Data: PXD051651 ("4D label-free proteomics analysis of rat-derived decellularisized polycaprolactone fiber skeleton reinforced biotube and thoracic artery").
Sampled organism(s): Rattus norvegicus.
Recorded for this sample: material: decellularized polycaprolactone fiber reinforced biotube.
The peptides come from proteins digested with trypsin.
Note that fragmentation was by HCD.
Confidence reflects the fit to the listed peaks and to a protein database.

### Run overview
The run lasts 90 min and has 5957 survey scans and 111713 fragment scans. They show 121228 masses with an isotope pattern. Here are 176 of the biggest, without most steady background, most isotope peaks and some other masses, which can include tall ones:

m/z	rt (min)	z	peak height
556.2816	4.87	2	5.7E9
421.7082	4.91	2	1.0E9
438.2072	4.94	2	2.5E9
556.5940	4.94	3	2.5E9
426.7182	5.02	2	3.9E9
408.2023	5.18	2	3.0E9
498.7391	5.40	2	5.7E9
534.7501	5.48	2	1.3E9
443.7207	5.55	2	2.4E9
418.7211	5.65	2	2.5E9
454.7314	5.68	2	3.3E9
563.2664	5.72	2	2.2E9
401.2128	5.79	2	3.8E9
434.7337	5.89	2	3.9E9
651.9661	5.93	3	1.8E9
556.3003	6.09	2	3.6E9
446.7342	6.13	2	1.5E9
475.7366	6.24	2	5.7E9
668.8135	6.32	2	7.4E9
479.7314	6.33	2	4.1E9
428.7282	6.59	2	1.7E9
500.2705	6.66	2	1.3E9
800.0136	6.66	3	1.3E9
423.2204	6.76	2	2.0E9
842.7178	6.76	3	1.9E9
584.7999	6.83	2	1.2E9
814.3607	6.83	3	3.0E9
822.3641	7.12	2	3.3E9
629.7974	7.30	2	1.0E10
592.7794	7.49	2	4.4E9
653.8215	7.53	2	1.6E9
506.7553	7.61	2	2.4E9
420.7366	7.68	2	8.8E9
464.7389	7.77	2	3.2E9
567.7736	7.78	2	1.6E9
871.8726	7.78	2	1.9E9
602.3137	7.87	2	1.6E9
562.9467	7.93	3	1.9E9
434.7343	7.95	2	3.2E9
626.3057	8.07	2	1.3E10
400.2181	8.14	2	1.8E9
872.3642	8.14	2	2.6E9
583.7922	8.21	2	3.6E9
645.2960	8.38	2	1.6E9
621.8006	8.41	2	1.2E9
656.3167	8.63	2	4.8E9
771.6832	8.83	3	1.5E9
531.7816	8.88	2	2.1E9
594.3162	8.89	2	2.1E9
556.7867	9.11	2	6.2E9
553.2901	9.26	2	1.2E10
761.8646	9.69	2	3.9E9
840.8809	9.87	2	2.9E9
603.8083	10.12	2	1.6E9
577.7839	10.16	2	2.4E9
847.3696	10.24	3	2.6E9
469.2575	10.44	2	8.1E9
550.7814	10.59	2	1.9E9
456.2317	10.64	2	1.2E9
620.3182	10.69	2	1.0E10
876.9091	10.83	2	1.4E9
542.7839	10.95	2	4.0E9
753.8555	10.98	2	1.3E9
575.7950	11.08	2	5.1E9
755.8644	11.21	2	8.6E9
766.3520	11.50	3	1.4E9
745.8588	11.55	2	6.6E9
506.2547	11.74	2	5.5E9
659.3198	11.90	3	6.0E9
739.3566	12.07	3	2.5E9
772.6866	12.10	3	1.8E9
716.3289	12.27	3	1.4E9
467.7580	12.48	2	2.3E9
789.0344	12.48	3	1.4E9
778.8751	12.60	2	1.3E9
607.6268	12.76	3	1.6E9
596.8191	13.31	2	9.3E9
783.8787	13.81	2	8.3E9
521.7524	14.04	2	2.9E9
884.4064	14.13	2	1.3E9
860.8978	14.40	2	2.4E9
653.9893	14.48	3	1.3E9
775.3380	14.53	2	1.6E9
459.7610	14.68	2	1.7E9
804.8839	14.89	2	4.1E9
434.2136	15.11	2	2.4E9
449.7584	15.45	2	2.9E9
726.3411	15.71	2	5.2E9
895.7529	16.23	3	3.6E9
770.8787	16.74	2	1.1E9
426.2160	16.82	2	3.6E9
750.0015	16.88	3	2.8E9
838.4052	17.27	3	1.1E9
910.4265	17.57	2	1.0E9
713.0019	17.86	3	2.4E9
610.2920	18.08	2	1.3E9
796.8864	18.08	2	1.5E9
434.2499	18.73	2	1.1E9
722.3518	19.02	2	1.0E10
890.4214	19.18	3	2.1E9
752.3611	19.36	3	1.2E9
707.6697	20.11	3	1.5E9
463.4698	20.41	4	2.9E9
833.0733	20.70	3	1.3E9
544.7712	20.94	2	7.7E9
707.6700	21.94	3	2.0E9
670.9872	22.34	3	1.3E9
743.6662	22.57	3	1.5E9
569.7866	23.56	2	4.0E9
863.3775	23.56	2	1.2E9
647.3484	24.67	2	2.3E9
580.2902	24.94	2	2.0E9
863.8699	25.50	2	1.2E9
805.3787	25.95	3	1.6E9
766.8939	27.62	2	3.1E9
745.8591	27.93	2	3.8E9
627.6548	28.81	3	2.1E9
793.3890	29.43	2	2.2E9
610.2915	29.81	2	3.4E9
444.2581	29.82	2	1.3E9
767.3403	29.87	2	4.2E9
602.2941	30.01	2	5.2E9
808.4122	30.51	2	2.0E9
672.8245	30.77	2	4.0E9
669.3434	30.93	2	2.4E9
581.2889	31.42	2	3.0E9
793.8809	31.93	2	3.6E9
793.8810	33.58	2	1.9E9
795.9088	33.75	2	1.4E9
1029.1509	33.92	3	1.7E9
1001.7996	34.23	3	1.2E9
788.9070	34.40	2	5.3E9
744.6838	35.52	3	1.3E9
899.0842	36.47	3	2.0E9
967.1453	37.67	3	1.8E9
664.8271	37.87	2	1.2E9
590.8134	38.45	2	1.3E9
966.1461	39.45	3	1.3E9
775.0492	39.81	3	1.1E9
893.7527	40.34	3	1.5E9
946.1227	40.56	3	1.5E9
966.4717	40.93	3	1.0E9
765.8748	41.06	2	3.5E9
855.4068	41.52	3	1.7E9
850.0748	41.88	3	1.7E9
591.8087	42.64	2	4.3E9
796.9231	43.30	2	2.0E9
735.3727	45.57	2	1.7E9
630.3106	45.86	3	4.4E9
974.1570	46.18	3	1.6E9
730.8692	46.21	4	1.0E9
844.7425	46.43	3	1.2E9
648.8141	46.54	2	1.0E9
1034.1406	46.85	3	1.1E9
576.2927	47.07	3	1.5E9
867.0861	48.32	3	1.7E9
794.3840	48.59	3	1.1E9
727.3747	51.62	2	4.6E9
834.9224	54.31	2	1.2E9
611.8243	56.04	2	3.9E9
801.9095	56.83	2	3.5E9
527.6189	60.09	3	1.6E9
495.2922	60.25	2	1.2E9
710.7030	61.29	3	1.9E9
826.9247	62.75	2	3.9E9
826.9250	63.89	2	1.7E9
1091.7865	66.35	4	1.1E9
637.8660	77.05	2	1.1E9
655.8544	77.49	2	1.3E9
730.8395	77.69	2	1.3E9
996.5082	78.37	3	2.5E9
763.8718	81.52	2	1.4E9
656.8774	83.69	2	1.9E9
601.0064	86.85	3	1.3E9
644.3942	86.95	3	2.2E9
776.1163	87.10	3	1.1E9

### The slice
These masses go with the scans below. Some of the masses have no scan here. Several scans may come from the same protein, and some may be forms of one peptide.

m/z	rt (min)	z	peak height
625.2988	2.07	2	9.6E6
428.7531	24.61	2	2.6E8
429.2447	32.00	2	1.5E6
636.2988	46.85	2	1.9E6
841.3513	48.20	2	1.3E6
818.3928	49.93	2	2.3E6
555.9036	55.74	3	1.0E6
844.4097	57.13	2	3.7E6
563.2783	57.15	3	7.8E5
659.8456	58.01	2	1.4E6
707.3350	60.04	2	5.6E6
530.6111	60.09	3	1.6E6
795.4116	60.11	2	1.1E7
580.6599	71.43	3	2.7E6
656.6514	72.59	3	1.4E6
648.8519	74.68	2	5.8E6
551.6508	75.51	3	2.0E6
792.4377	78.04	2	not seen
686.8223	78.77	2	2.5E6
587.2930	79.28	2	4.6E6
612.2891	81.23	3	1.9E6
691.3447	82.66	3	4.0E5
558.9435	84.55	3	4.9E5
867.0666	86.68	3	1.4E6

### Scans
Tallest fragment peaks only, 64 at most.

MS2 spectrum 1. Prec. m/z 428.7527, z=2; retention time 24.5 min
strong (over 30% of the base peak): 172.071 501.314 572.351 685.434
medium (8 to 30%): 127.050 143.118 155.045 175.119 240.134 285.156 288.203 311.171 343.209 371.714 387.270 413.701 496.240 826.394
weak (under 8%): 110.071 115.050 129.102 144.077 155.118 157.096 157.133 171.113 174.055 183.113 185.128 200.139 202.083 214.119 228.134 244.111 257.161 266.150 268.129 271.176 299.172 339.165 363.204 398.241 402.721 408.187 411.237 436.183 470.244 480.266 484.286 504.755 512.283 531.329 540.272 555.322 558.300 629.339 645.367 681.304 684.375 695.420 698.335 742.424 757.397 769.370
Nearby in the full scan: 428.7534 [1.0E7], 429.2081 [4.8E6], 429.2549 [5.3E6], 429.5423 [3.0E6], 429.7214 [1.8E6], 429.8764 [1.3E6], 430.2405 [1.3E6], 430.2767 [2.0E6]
Assigned peaks: y1 +R (175.12); y2 +I (288.20); y3 +V (387.27); y4 +N (501.31); y5 +A (572.35); y6 +L (685.43); b2 +GN (172.07); b3 +L (285.16); y2-17 (271.18); y4-17 (484.29); y5-17 (555.32); b2-17 (155.05); b3-17 (268.13); b4-17 (339.17); a2 (144.08); a3 (257.16); internal LA-28 (157.13); internal LA (185.13); internal NL-28 (200.14); internal NV (214.12); internal NL (228.13); internal NLA (299.17); internal LANV (398.24)
Proposed peptide: GNLANVIR
Confidence: 0.99
Protein: ADP/ATP translocase 2 (Slc25a5, Q09073) (or a close relative)

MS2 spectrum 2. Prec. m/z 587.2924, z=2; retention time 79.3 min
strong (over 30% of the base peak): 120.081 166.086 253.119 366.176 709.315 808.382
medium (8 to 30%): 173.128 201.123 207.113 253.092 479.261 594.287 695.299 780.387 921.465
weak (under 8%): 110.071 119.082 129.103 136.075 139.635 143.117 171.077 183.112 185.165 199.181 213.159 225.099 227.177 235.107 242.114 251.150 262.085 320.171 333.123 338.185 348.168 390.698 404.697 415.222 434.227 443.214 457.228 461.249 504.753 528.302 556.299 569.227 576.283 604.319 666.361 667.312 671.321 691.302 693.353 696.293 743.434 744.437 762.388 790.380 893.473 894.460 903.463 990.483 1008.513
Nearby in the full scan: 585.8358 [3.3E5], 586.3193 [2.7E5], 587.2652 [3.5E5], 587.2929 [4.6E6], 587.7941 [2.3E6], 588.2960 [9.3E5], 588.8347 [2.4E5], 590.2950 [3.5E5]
Assigned peaks: y1 +F (166.09); y2 +S (253.12); b2 +DH (253.09); b3 +I (366.18); b4 +I (479.26); b5 +D (594.29); b6 +D (709.32); b7 +V (808.38); b7^2 (404.70); b8 +I (921.47); b9^2 +S (504.75); y2-18 (235.11); b3-18 (348.17); b4-18 (461.25); b5-18 (576.28); b6-18 (691.30); b7-18 (790.38); b8-18 (903.46); b9-18 (990.48); a2 (225.10); a3 (338.19); a7 (780.39); a8 (893.47); internal IS-28 (173.13); internal IS-18 (183.11); internal VI-28 (185.17); internal II-28 (199.18); internal IS (201.12); internal VI (213.16); internal II (227.18); internal HI (251.15); internal IDDV (443.21); internal IIDD (457.23); imm(H) (110.07); imm(F) (120.08)
Proposed peptide: DHIIDDVISF
Confidence: 0.99
Protein: Complement component C9 (C9, Q62930)

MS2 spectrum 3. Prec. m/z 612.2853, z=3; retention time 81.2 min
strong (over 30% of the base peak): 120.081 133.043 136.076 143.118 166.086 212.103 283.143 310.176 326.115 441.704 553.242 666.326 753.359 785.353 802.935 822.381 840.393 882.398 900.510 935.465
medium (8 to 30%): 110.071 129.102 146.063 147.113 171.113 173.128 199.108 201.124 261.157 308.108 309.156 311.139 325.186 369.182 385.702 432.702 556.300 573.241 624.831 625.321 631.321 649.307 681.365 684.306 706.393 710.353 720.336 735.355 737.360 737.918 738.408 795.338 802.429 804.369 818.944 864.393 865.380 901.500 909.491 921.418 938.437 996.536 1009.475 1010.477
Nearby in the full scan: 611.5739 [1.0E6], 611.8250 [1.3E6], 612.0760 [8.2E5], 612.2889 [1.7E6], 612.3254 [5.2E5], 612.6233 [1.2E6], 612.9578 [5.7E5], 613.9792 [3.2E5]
Assigned peaks: y1 +F (166.09); y2 +C[+57.0215] (326.12); b2 +YF (311.14); b5 +AGN (553.24); b6 +L (666.33); b7 +A (737.36); b10 +SGG (938.44); b11 +A (1009.48); y2-18 (308.11); b7-17 (720.34); b9-17 (864.39); b10-17 (921.42); a2 (283.14); imm(F) (120.08); imm(C(cam)) (133.04); imm(Y) (136.08); b11 13C (1010.48)
Proposed peptide: YFAGNLASGGAAGATSLC[+57.0215]F
Confidence: 0.90
Protein: ADP/ATP translocase 2 (Slc25a5, Q09073) (or a close relative)

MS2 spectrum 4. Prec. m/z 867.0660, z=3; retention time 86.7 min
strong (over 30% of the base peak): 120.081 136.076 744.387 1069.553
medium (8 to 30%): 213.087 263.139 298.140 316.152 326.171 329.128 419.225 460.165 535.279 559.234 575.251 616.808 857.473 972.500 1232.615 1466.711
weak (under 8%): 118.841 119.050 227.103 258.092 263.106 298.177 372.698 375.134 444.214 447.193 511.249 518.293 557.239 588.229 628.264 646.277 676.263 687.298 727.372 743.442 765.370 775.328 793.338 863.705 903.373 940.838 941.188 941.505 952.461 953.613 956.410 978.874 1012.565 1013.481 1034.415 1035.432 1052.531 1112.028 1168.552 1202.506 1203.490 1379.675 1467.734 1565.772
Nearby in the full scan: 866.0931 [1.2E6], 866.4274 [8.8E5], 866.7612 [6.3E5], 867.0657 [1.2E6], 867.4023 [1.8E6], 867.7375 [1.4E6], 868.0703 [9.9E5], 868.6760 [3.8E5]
Assigned peaks: y4 (419.23); y5 +V (518.29); y7 +PE (744.39); y7^2 (372.70); y8 +I (857.47); y9 +D (972.50); y10 +P (1069.55); y10^2 (535.28); y11 +Y (1232.62); y11^2 (616.81); y12 +F (1379.68); y13 +S (1466.71); y14 +V (1565.77); b3 +DSL (316.15); b4 +M (447.19); b6 +GA (575.25); b9 +PC[+57.0215]A (903.37); b10 +M (1034.42); y7-17 (727.37); y10-17 (1052.53); b3-18 (298.14); b6-18 (557.24); b12-18 (1202.51); internal PD (213.09); internal PE (227.10); internal PC[+57.0215] (258.09); internal PDI (326.17); internal APC[+57.0215] (329.13); internal PC[+57.0215]AM (460.17); internal PEVNA (511.25); internal PC[+57.0215]AMV (559.23); imm(F) (120.08); imm(Y) (136.08)
Proposed peptide: DSLMGAPC[+57.0215]AMVSFYPDIPEVNASK
Confidence: 0.99
Protein: von Willebrand factor A domain-containing protein 5A (Vwa5a, Q75WE7)

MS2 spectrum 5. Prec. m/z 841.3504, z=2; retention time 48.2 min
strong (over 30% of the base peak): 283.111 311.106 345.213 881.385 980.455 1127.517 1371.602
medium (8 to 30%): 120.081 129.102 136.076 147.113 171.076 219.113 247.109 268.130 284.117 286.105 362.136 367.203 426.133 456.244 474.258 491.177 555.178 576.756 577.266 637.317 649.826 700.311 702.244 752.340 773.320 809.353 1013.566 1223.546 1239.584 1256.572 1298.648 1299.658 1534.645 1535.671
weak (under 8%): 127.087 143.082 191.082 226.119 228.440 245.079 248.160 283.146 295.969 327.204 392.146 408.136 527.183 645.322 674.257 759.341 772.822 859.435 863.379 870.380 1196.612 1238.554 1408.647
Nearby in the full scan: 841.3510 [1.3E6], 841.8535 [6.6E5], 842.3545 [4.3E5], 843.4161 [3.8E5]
Assigned peaks: y1 +K (147.11); y2 +T (248.16); y3 +P (345.21); y4 +E (474.26); y5 +Y (637.32); y6 +D (752.34); y7 +E (881.39); y8 +V (980.46); y9 +F (1127.52); y10 +E (1256.57); y11 +D (1371.60); y12 +Y (1534.65); b2 +M[+15.9949]Y (311.11); b3 +D (426.13); b4 +E (555.18); b5 +F (702.24); y1-18 (129.10); y3-18 (327.20); y4-18 (456.24); y7-18 (863.38); y10-18 (1238.55); b2-64 (247.11); b3-64 (362.14); b4-64 (491.18); a2 (283.11); a4 (527.18); parent-64^2 (809.35); internal DEF (392.15); imm(F) (120.08); imm(Y) (136.08)
Proposed peptide: M[+15.9949]YDEFVEDYEPTK
Confidence: 0.99
Protein: Ras-related protein Ral-B (Ralb, P36860) (or a close relative)

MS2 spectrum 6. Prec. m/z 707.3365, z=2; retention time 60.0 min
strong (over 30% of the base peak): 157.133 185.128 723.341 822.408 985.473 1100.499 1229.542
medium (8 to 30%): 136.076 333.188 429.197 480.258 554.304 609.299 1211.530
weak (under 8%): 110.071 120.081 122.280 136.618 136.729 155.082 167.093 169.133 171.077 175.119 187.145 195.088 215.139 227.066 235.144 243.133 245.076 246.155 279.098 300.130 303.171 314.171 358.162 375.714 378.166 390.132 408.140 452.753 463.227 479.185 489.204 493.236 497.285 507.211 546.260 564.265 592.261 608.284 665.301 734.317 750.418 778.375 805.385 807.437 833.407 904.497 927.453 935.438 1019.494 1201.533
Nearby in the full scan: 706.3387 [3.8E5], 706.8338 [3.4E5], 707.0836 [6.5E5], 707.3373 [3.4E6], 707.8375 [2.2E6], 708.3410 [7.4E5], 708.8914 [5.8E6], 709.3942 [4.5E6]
Assigned peaks: y1 +R (175.12); y2 +A (246.16); y3 +S (333.19); y4 +F (480.26); y5 +E (609.30); y6 +N (723.34); y7 +V (822.41); y8 +Y (985.47); y8^2 (493.24); y9 +D (1100.50); y10 +E (1229.54); b2 +AI (185.13); b3 +E (314.17); b4 +D (429.20); b5 +Y (592.26); y4-17 (463.23); y10-18 (1211.53); a2 (157.13); a5 (564.27); internal IE-28 (215.14); internal ED-18 (227.07); internal IE (243.13); internal ED (245.08); internal DY (279.10); internal IED (358.16); internal DYV (378.17); internal EDY-18 (390.13); internal EDY (408.14); internal EDYV (507.21); imm(F) (120.08); imm(Y) (136.08)
Proposed peptide: AIEDYVNEFSAR
Confidence: 0.99
Protein: Complement component C9 (C9, Q62930)

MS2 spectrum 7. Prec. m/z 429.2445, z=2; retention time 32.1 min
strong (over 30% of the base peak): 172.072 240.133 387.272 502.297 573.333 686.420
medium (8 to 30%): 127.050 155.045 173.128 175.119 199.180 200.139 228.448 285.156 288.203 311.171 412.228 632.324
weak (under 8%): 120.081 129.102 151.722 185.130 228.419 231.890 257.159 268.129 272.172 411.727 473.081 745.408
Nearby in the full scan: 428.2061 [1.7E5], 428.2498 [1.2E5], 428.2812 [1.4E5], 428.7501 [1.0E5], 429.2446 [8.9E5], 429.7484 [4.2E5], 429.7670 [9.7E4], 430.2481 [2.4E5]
Compared with scan 1, this peptide measures about 0.98 Da heavier. Shared peaks include scan 1's b2, b3, y1, y2 and y3. Moved by the same mass: scan 1's y4 to 502.30, y5 to 573.33, y6 to 686.42.
Assigned peaks: y1 +R (175.12); y2 +I (288.20); y3 +V (387.27); y4 +N[+0.9840] (502.30); y5 +A (573.33); y6 +L (686.42); b2 +GN (172.07); b3 +L (285.16); b2-17 (155.05); b3-17 (268.13); a3 (257.16); internal LA (185.13)
Proposed peptide: GNLAN[+0.9840]VIR
Confidence: 0.99
Protein: ADP/ATP translocase 2 (Slc25a5, Q09073) (or a close relative)

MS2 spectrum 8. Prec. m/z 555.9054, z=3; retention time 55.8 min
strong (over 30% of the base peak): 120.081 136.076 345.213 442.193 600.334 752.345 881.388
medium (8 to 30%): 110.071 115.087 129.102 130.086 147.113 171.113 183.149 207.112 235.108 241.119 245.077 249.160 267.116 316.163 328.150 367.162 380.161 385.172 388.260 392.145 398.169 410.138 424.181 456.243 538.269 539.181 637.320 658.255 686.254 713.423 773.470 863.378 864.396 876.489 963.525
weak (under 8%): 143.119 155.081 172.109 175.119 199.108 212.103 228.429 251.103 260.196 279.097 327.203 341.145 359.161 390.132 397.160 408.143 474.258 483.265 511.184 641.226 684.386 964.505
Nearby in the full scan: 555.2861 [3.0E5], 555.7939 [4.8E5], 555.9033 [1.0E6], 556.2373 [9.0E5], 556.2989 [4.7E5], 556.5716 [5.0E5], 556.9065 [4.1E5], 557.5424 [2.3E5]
Compared with scan 5, the neutral mass is about 15.99 Da lighter. Recurring here: scan 5's y1, y3, y4, y5, y6 and y7. Moved by the same mass: that scan's b3 to 410.14, b4 to 539.18, b5 to 686.25.
Assigned peaks: y1 +K (147.11); y3 +PT (345.21); y4 +E (474.26); y5 +Y (637.32); y6 +D (752.35); y7 +E (881.39); b3 +MYD (410.14); b4 +E (539.18); b5 +F (686.25); y1-18 (129.10); y1-17 (130.09); y3-18 (327.20); y4-18 (456.24); y7-18 (863.38); a2 (267.12); a4 (511.18); a5 (658.26); internal EPT (328.15); internal YDE-18 (390.13); internal DEF (392.15); internal YDE (408.14); imm(F) (120.08); imm(Y) (136.08)
Proposed peptide: MYDEFVEDYEPTK
Confidence: 0.99
Protein: Ras-related protein Ral-B (Ralb, P36860) (or a close relative)

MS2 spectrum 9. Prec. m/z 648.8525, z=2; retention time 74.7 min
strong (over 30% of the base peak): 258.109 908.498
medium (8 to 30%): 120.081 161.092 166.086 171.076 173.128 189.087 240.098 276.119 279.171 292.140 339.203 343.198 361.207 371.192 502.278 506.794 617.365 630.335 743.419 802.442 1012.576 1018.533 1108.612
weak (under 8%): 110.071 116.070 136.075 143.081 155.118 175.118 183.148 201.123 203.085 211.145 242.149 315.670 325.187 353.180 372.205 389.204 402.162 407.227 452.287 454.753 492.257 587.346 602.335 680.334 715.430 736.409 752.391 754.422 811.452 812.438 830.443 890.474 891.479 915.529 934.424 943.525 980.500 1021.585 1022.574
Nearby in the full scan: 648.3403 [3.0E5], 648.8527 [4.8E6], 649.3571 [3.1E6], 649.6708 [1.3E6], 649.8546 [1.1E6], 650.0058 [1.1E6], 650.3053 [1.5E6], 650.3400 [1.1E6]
Assigned peaks: y1 +F (166.09); y2 +L (279.17); y3 +Q (407.23); y5 +PL (617.37); y6 +H (754.42); y7 +G (811.45); y8 +P (908.50); y8^2 (454.75); y9 +I (1021.59); y10 +S (1108.61); b2 +TS (189.09); b3 +S (276.12); b4 +I (389.20); b7 +PGH (680.33); b9 +PL (890.47); b10 +Q (1018.53); y8-17 (891.48); b2-18 (171.08); b3-18 (258.11); b4-18 (371.19); a2 (161.09); a4 (361.21); internal SI-28 (173.13); internal IP-28 (183.15); internal SI (201.12); internal IP (211.15); internal LQ (242.15); internal PGH (292.14); internal PLQ (339.20); internal PLQL (452.29); internal PGHPL (502.28); internal PGHPLQ (630.34); imm(H) (110.07); imm(F) (120.08)
Proposed peptide: TSSIPGHPLQLF
Confidence: 0.99
Protein: von Willebrand factor A domain-containing protein 5A (Vwa5a, Q75WE7)

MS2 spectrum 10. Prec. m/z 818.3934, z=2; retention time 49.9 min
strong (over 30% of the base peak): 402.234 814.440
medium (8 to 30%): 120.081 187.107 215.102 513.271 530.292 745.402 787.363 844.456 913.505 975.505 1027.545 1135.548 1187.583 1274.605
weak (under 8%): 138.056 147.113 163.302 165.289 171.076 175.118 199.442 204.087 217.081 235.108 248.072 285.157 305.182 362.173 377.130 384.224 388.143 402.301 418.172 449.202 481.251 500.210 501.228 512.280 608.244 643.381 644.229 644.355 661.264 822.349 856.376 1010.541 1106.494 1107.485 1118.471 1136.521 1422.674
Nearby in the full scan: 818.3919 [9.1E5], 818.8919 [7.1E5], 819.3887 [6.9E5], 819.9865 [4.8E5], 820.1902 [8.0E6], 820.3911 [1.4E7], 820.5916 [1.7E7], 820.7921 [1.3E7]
Assigned peaks: y1 +K (147.11); y3 +GT (305.18); y4 +P (402.23); y5 +Q (530.29); y6 +L (643.38); y8 +GN (814.44); y9 +V (913.51); y10 +N (1027.55); y11 +C[+57.0215] (1187.58); y12 +S (1274.61); b2 +DV (215.10); b3 +F (362.17); b4 +S (449.20); b7 +C[+57.0215]NV (822.35); b10 +GNL (1106.49); y4-18 (384.22); y5-18 (512.28); y5-17 (513.27); y10-17 (1010.54); a2 (187.11); internal FS (235.11); internal SC[+57.0215] (248.07); internal GNL (285.16); imm(F) (120.08)
Proposed peptide: DVFSC[+57.0215]NVGNLQPGTK
Confidence: 0.99
Protein: von Willebrand factor A domain-containing protein 5A (Vwa5a, Q75WE7)

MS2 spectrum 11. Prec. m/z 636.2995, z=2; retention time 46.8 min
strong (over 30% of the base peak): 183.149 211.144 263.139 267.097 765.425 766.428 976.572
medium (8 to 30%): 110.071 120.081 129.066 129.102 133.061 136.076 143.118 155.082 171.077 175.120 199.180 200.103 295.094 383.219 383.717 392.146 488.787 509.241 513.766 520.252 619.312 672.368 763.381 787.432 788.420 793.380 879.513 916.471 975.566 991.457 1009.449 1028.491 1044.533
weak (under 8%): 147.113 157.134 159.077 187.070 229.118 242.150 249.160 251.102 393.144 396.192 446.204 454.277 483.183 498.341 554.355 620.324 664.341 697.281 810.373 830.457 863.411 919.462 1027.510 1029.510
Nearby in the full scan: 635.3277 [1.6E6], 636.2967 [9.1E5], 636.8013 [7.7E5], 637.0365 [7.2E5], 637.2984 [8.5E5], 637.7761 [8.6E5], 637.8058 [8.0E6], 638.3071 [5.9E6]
Assigned peaks: y2 +PF (263.14); b2 +GA (129.07); b3 +A (200.10); b7 (664.34); b8 +E (793.38); b10 +SE (1009.45); b10-18 (991.46); imm(H) (110.07); imm(F) (120.08)
Proposed peptide: GAALDVHESEPF
Confidence: 0.65
Protein: C-terminal-binding protein 1 (Ctbp1, Q9Z2F5) (or a close relative), if the peptide is right

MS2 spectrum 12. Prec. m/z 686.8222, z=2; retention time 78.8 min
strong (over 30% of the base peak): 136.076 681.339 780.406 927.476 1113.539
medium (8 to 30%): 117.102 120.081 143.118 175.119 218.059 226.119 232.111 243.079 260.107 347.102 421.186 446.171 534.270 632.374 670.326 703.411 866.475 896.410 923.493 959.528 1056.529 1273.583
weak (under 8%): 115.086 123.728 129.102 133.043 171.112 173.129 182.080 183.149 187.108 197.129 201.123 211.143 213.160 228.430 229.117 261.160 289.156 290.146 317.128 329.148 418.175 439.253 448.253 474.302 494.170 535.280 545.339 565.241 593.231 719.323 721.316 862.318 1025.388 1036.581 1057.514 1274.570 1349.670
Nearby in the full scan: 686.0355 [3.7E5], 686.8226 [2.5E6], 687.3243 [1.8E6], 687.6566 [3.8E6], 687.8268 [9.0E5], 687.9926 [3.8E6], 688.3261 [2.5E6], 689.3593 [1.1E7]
Assigned peaks: y1 +R (175.12); y2 +D (290.15); y3 +M (421.19); y4 +L (534.27); y5 +F (681.34); y6 +V (780.41); y7 +F (927.48); y9 +GE (1113.54); b2 +VC[+57.0215] (260.11); b3 +G (317.13); b4 +E (446.17); a2 (232.11); a4 (418.18); internal C[+57.0215]G (218.06); internal FL (261.16); internal C[+57.0215]GE (347.10); internal C[+57.0215]GEF (494.17); imm(F) (120.08); imm(C(cam)) (133.04)
Proposed peptide: VC[+57.0215]GEFVFLMDR
Confidence: 0.99
Protein: von Willebrand factor A domain-containing protein 5A (Vwa5a, Q75WE7)
Probable second peptide in the scan: IDSDMNDAYLGYASAVISR, charge 3, m/z 687.66; its peaks: b2 (229.12); y4 (474.30); y5 (545.34); y6 (632.37); y7 (703.41); b8 (862.32); y8 (866.48); y9 (923.49); b9 (1025.39); y10 (1036.58)

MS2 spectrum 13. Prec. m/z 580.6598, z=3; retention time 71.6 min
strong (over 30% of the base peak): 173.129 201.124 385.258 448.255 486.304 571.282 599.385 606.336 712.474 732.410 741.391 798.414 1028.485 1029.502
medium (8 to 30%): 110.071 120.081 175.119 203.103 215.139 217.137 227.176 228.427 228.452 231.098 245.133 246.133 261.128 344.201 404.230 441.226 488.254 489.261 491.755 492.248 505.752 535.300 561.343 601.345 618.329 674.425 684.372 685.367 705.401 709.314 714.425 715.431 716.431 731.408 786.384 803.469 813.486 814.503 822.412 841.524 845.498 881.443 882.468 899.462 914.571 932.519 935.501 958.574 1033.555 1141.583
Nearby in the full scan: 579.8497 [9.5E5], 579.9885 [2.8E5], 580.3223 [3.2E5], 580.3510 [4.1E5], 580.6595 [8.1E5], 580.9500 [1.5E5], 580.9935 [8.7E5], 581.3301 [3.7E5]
Assigned peaks: y1 +R (175.12); y3 +PL (385.26); y4 +T (486.30); y5 +L (599.39); y6 +I (712.47); y7 +E (841.52); b5 (571.28); b6 +L (684.37); b7 +G (741.39); b8 +G (798.41); b9 +T (899.46); b10 +E (1028.49); b11 +I (1141.58); b9-18 (881.44); b9-18^2 (441.23); b10-18^2 (505.75)
Proposed peptide: RLDADLGGTEILTPLR
Confidence: 0.99
Protein: von Willebrand factor A domain-containing protein 5A (Vwa5a, Q75WE7)

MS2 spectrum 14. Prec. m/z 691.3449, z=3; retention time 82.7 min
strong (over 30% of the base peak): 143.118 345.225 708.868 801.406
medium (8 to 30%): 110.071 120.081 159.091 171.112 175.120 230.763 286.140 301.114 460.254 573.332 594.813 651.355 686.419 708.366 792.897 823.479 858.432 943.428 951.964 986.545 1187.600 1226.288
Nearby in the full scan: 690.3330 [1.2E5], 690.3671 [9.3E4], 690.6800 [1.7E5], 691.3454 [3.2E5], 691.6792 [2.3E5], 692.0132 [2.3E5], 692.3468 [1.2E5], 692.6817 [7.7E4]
Assigned peaks: y1 +R (175.12); y3 +LG (345.23); y4 +D (460.25); y5 +L (573.33); y6 +L (686.42); y7 +H (823.48); y8 +Y (986.55); y10 +SN (1187.60); y12^2 +DL (708.37); y13^2 +W (801.41); b2 +GL (171.11); b3 +D (286.14); y13-17^2 (792.90); a2 (143.12); internal DGQ (301.11); imm(H) (110.07); imm(W) (159.09); y12^2 13C (708.87)
Proposed peptide: GLDGQWDLSNYHLLDLGR
Confidence: 0.99
Protein: C-Jun-amino-terminal kinase-interacting protein 4 (Spag9, A0A0G2K6E8)

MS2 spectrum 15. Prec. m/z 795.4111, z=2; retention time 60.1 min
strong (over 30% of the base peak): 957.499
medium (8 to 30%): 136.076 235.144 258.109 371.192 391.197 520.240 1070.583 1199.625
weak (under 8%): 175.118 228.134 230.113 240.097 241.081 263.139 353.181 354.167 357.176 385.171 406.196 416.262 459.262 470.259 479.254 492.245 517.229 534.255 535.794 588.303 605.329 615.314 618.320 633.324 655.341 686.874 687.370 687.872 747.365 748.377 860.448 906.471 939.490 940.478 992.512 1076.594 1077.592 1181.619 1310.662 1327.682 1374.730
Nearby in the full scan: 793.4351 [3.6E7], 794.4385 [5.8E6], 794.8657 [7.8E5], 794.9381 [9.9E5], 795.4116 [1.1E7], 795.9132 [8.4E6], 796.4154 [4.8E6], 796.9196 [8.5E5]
Assigned peaks: y1 +R (175.12); y4 +GAL (416.26); y6 +SD (618.32); y7 +E (747.37); y8 +L (860.45); y9 +P (957.50); y9^2 (479.25); y10 +L (1070.58); y10^2 (535.79); y11 +E (1199.63); y12 +Q (1327.68); b2 +YV (263.14); b3 +Q (391.20); b4 +E (520.24); b5 +L (633.32); y9-18 (939.49); y9-17 (940.48); y11-18 (1181.62); y12-17 (1310.66); y12-18^2 (655.34); b5-18 (615.31); a2 (235.14); a4 (492.25); a5 (605.33); internal VQ (228.13); internal QE-28 (230.11); internal QE-18 (240.10); internal QE (258.11); internal QEL-18 (353.18); internal VQE (357.18); internal QEL (371.19); internal VQEL (470.26); imm(Y) (136.08)
Proposed peptide: YVQELPLESDGALR
Confidence: 0.99
Protein: von Willebrand factor A domain-containing protein 5A (Vwa5a, Q75WE7)

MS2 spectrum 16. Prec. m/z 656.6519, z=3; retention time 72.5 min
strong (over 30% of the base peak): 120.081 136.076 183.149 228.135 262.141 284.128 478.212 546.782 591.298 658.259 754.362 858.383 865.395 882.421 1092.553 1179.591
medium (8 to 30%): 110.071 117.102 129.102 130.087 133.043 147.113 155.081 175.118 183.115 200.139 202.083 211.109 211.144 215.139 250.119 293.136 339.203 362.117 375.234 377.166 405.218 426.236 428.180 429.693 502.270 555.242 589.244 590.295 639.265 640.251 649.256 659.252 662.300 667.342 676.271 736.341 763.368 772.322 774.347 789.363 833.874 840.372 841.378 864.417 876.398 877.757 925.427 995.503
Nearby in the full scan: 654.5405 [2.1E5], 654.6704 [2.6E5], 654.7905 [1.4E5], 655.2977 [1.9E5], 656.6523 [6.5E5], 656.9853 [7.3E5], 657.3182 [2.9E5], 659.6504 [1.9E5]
Assigned peaks: y1 +K (147.11); y2 +D (262.14); y3 +D (377.17); y4 +T (478.21); y5 +L (591.30); y6 +Y (754.36); y7 +Q (882.42); y8 +I (995.50); y9 +P (1092.55); y9^2 (546.78); y10 +S (1179.59); y10^2 (590.30); b2 +VQ (228.14); b5 +SNC[+57.0215] (589.24); b6 +S (676.27); b7 +L (789.36); b8 +S (876.40); y1-18 (129.10); y1-17 (130.09); y6-18 (736.34); y7-18 (864.42); y7-17 (865.40); b2-17 (211.11); b6-18 (658.26); b6-17 (659.25); b7-17 (772.32); b8-18 (858.38); a2 (200.14); internal PI-28 (183.15); internal SN (202.08); internal PI (211.14); internal LT (215.14); internal PIQ (339.20); internal SPIQ (426.24); internal PIQY (502.27); imm(C(cam)) (133.04); imm(Y) (136.08)
Proposed peptide: VQSNC[+57.0215]SLSPIQYLTDDK
Confidence: 0.99
Protein: von Willebrand factor A domain-containing protein 5A (Vwa5a, Q75WE7)

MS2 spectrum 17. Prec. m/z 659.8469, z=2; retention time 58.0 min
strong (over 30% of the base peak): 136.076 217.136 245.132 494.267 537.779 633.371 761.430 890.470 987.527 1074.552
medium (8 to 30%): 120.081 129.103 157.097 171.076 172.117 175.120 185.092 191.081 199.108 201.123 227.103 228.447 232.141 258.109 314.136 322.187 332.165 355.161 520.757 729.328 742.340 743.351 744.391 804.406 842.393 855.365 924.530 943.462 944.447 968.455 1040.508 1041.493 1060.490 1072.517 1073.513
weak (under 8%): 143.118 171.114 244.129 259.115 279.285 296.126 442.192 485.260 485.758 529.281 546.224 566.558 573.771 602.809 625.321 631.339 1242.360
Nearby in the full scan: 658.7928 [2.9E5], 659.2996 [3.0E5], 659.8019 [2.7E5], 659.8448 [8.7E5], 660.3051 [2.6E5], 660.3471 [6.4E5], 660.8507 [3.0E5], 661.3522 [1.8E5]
Assigned peaks: y1 +R (175.12); y2 +F (322.19); y5 +PTI (633.37); y6 +Q (761.43); y7 +E (890.47); y8 +P (987.53); y8^2 (494.27); y9 +S (1074.55); y9^2 (537.78); b2 +ML (245.13); b3 +S (332.17); y8-18^2 (485.26); y8-17^2 (485.76); a2 (217.14); internal SP-28 (157.10); internal PT-28 (171.11); internal SP (185.09); internal PT (199.11); internal LS (201.12); internal PE (227.10); internal EQ (258.11); internal SPE-18 (296.13); internal SPE (314.14); internal PEQ (355.16); internal SPEQ (442.19); imm(F) (120.08)
Proposed peptide: MLSPEQPTIFR
Confidence: 0.99
Protein: von Willebrand factor A domain-containing protein 5A (Vwa5a, Q75WE7)

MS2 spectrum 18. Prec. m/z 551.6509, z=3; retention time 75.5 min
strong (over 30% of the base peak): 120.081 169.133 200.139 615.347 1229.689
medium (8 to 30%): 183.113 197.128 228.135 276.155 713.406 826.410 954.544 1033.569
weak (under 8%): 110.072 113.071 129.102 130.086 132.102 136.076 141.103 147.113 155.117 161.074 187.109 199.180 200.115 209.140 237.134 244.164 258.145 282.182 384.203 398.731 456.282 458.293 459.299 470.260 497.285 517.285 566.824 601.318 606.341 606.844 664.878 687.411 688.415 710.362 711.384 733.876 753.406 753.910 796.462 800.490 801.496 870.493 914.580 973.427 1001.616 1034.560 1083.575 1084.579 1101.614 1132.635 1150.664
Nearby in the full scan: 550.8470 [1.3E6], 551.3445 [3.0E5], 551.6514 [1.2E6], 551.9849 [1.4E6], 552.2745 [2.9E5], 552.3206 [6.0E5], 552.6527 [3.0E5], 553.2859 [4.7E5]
Assigned peaks: y1 +K (147.11); y2 +E (276.16); y5 +PLD (601.32); y7 +LR (870.49); y8 +Y (1033.57); y8^2 (517.29); y9 +V (1132.64); y9^2 (566.82); y10 +P (1229.69); y10^2 (615.35); y11^2 +V (664.88); y12^2 +P (713.41); b2 +NL (228.14); b13^2 (753.91); y1-18 (129.10); y1-17 (130.09); y2-18 (258.15); y10-18^2 (606.34); y10-17^2 (606.84); a2 (200.14); internal PV-28 (169.13); internal PV (197.13); imm(Y) (136.08)
Proposed peptide: NLPVPVYLRPLDEK
Confidence: 0.99
Protein: C-Jun-amino-terminal kinase-interacting protein 4 (Spag9, A0A0G2K6E8)

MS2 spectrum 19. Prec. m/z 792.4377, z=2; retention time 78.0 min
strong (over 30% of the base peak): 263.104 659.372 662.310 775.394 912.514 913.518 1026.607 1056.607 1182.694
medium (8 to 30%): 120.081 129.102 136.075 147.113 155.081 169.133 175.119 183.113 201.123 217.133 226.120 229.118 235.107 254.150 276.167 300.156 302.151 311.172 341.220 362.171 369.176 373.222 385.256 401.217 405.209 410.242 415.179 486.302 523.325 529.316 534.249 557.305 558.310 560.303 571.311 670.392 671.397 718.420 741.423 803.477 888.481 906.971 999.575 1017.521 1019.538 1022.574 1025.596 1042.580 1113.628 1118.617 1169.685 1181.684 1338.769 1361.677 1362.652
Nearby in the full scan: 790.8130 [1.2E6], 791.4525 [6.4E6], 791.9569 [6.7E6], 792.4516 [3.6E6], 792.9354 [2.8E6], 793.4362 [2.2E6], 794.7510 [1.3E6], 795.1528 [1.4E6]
Against scan 13, this peptide measures about 156.10 Da lighter. Recurring here: that scan's y1, y3 and y4. Shifted by that mass: that scan's b5 to 415.18 (b4 here).
Assigned peaks: y1 +R (175.12); y3 +PL (385.26); y4 +T (486.30); y9 (999.58); y10 +G (1056.61); y11 +L (1169.69); b2 +LD (229.12); b3 +A (300.16); b4 +D (415.18); a2 (201.12)
Proposed peptide: LDADLGGTEILTPLR
Confidence: 0.90
Protein: von Willebrand factor A domain-containing protein 5A (Vwa5a, Q75WE7)
Probable second peptide in the scan: EVASLGSQLQDTQELLQEETR, charge 3, m/z 792.06; its peaks: y2 (276.17); y3 (405.21); y4 (534.25); y5 (662.31); y6 (775.39); y7 (888.48); y8 (1017.52)

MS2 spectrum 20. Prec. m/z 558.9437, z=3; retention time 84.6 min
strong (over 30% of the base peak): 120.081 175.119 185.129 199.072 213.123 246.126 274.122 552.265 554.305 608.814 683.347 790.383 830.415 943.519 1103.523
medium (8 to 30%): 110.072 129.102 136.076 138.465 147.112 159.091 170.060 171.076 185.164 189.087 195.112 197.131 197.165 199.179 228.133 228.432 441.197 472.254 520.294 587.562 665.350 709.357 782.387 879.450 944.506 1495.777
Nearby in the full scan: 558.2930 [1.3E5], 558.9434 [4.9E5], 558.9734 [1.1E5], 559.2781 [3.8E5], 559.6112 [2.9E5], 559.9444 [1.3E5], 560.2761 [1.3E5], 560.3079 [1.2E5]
Assigned peaks: y1 +R (175.12); y4 +HIE (554.31); y5 +E (683.35); y6 +F (830.42); y7^2 +L (472.25); y8 +C[+57.0215] (1103.52); y8^2 (552.27); y9^2 +L (608.81); y10^2 +L (665.35); b2-18 (199.07); b4-18 (441.20); a2 (189.09); internal LC[+57.0215]-28 (246.13); internal LC[+57.0215] (274.12); imm(H) (110.07); imm(F) (120.08)
Proposed peptide: ESELLC[+57.0215]LFEHIER
Confidence: 0.99
Protein: Centrosomal protein 128 (Cep128, A0A8I6A8E4)

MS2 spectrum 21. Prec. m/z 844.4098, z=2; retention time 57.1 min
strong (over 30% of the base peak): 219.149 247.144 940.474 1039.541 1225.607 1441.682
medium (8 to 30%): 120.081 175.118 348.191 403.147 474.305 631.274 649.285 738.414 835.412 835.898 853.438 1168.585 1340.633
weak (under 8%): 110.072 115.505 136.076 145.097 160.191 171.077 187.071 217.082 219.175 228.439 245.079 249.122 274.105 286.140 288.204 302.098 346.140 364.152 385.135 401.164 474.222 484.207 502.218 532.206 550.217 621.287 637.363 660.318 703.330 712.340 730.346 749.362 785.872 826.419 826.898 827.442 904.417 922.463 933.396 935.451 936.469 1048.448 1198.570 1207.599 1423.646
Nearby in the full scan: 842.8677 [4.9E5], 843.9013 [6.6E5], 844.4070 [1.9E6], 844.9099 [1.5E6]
Assigned peaks: y1 +R (175.12); y2 +I (288.20); y4 +SV (474.31); y5 +Y (637.36); y6 +T (738.41); y7 +D (853.44); y8 +S (940.47); y9 +V (1039.54); y10 +E (1168.59); y11 +G (1225.61); y12 +D (1340.63); y13 +T (1441.68); b2 +VF (247.14); b3 +T (348.19); b6 +DGE (649.29); y8-18 (922.46); y11-18 (1207.60); y13-18^2 (712.34); y14-18^2 (785.87); b6-18 (631.27); b7-18 (730.35); a2 (219.15); a6 (621.29); parent-18^2 (835.41); parent-17^2 (835.90); internal GE (187.07); internal TD (217.08); internal FT (249.12); internal TDG (274.11); internal GEV (286.14); internal DGE (302.10); internal FTD-18 (346.14); internal FTD (364.15); internal DGEV (401.16); internal TDGE (403.15); imm(F) (120.08); imm(Y) (136.08)
Proposed peptide: VFTDGEVSDTYSVIR
Confidence: 0.99
Protein: von Willebrand factor A domain-containing protein 5A (Vwa5a, Q75WE7)

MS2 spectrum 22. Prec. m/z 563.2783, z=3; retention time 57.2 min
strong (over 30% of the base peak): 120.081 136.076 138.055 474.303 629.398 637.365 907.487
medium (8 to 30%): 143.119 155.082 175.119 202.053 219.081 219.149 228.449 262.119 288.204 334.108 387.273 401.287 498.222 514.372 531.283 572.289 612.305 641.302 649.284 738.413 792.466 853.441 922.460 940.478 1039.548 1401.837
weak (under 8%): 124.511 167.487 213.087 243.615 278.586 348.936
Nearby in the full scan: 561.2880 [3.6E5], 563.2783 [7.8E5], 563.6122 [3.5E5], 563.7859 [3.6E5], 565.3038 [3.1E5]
Same neutral mass as scan 21, in a different charge state and at about the same time. Recurring here: that scan's y1, y2, y4, y5, y6, y7, y8 and y9.
Assigned peaks: y1 +R (175.12); y2 +I (288.20); y3 +V (387.27); y4 +S (474.30); y5 +Y (637.37); y6 +T (738.41); y7 +D (853.44); y8 +S (940.48); y9 +V (1039.55); b6 (649.28); y8-18 (922.46); a2 (219.15); imm(F) (120.08); imm(Y) (136.08)
Proposed peptide: VFTDGEVSDTYSVIR
Confidence: 0.99
Protein: von Willebrand factor A domain-containing protein 5A (Vwa5a, Q75WE7)

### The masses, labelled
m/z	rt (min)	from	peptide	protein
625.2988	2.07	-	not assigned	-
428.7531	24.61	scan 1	GNLANVIR	Slc25a5 (or a close relative)
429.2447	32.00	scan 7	GNLAN[+0.9840]VIR	Slc25a5 (or a close relative)
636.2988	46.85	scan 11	GAALDVHESEPF (uncertain)	Ctbp1 (or a close relative), if the peptide is right
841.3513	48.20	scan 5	M[+15.9949]YDEFVEDYEPTK	Ralb (or a close relative)
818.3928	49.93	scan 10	DVFSC[+57.0215]NVGNLQPGTK	Vwa5a
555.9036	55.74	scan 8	MYDEFVEDYEPTK	Ralb (or a close relative)
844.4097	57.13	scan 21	VFTDGEVSDTYSVIR	Vwa5a
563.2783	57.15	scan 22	VFTDGEVSDTYSVIR	Vwa5a
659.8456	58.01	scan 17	MLSPEQPTIFR	Vwa5a
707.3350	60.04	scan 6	AIEDYVNEFSAR	C9
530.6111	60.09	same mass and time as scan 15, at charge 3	YVQELPLESDGALR	Vwa5a
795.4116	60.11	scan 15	YVQELPLESDGALR	Vwa5a
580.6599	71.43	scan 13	RLDADLGGTEILTPLR	Vwa5a
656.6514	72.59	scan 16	VQSNC[+57.0215]SLSPIQYLTDDK	Vwa5a
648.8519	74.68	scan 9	TSSIPGHPLQLF	Vwa5a
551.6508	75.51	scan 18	NLPVPVYLRPLDEK	Spag9
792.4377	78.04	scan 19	LDADLGGTEILTPLR	Vwa5a
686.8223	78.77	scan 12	VC[+57.0215]GEFVFLMDR	Vwa5a
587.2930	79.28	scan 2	DHIIDDVISF	C9
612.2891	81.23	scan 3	YFAGNLASGGAAGATSLC[+57.0215]F	Slc25a5 (or a close relative)
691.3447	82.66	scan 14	GLDGQWDLSNYHLLDLGR	Spag9
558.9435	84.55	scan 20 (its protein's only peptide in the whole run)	ESELLC[+57.0215]LFEHIER	Cep128 (rests on one peptide)
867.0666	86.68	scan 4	DSLMGAPC[+57.0215]AMVSFYPDIPEVNASK	Vwa5a

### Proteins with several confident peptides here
- Scans 1, 3 and 7: 2 peptides of ADP/ATP translocase 2 (Slc25a5, Q09073). These scans cover residues 73-80 and 112-130 of its 298 residues. Each could also come from a close relative.
- Scans 2 and 6: 2 peptides of Complement component C9 (C9, Q62930). These scans cover residues 427-436 and 506-517 of its 554 residues.
- Scans 4, 9, 10, 12, 13, 15, 16, 17, 19, 21 and 22: 10 peptides of von Willebrand factor A domain-containing protein 5A (Vwa5a, Q75WE7). These scans cover residues 108-122, 129-142, 195-211, 254-288, 359-374, 379-405 and 483-493 of its 822 residues.
- Scans 14 and 18: 2 peptides of C-Jun-amino-terminal kinase-interacting protein 4 (Spag9, A0A0G2K6E8). These scans cover residues 672-685 and 1032-1049 of its 1352 residues.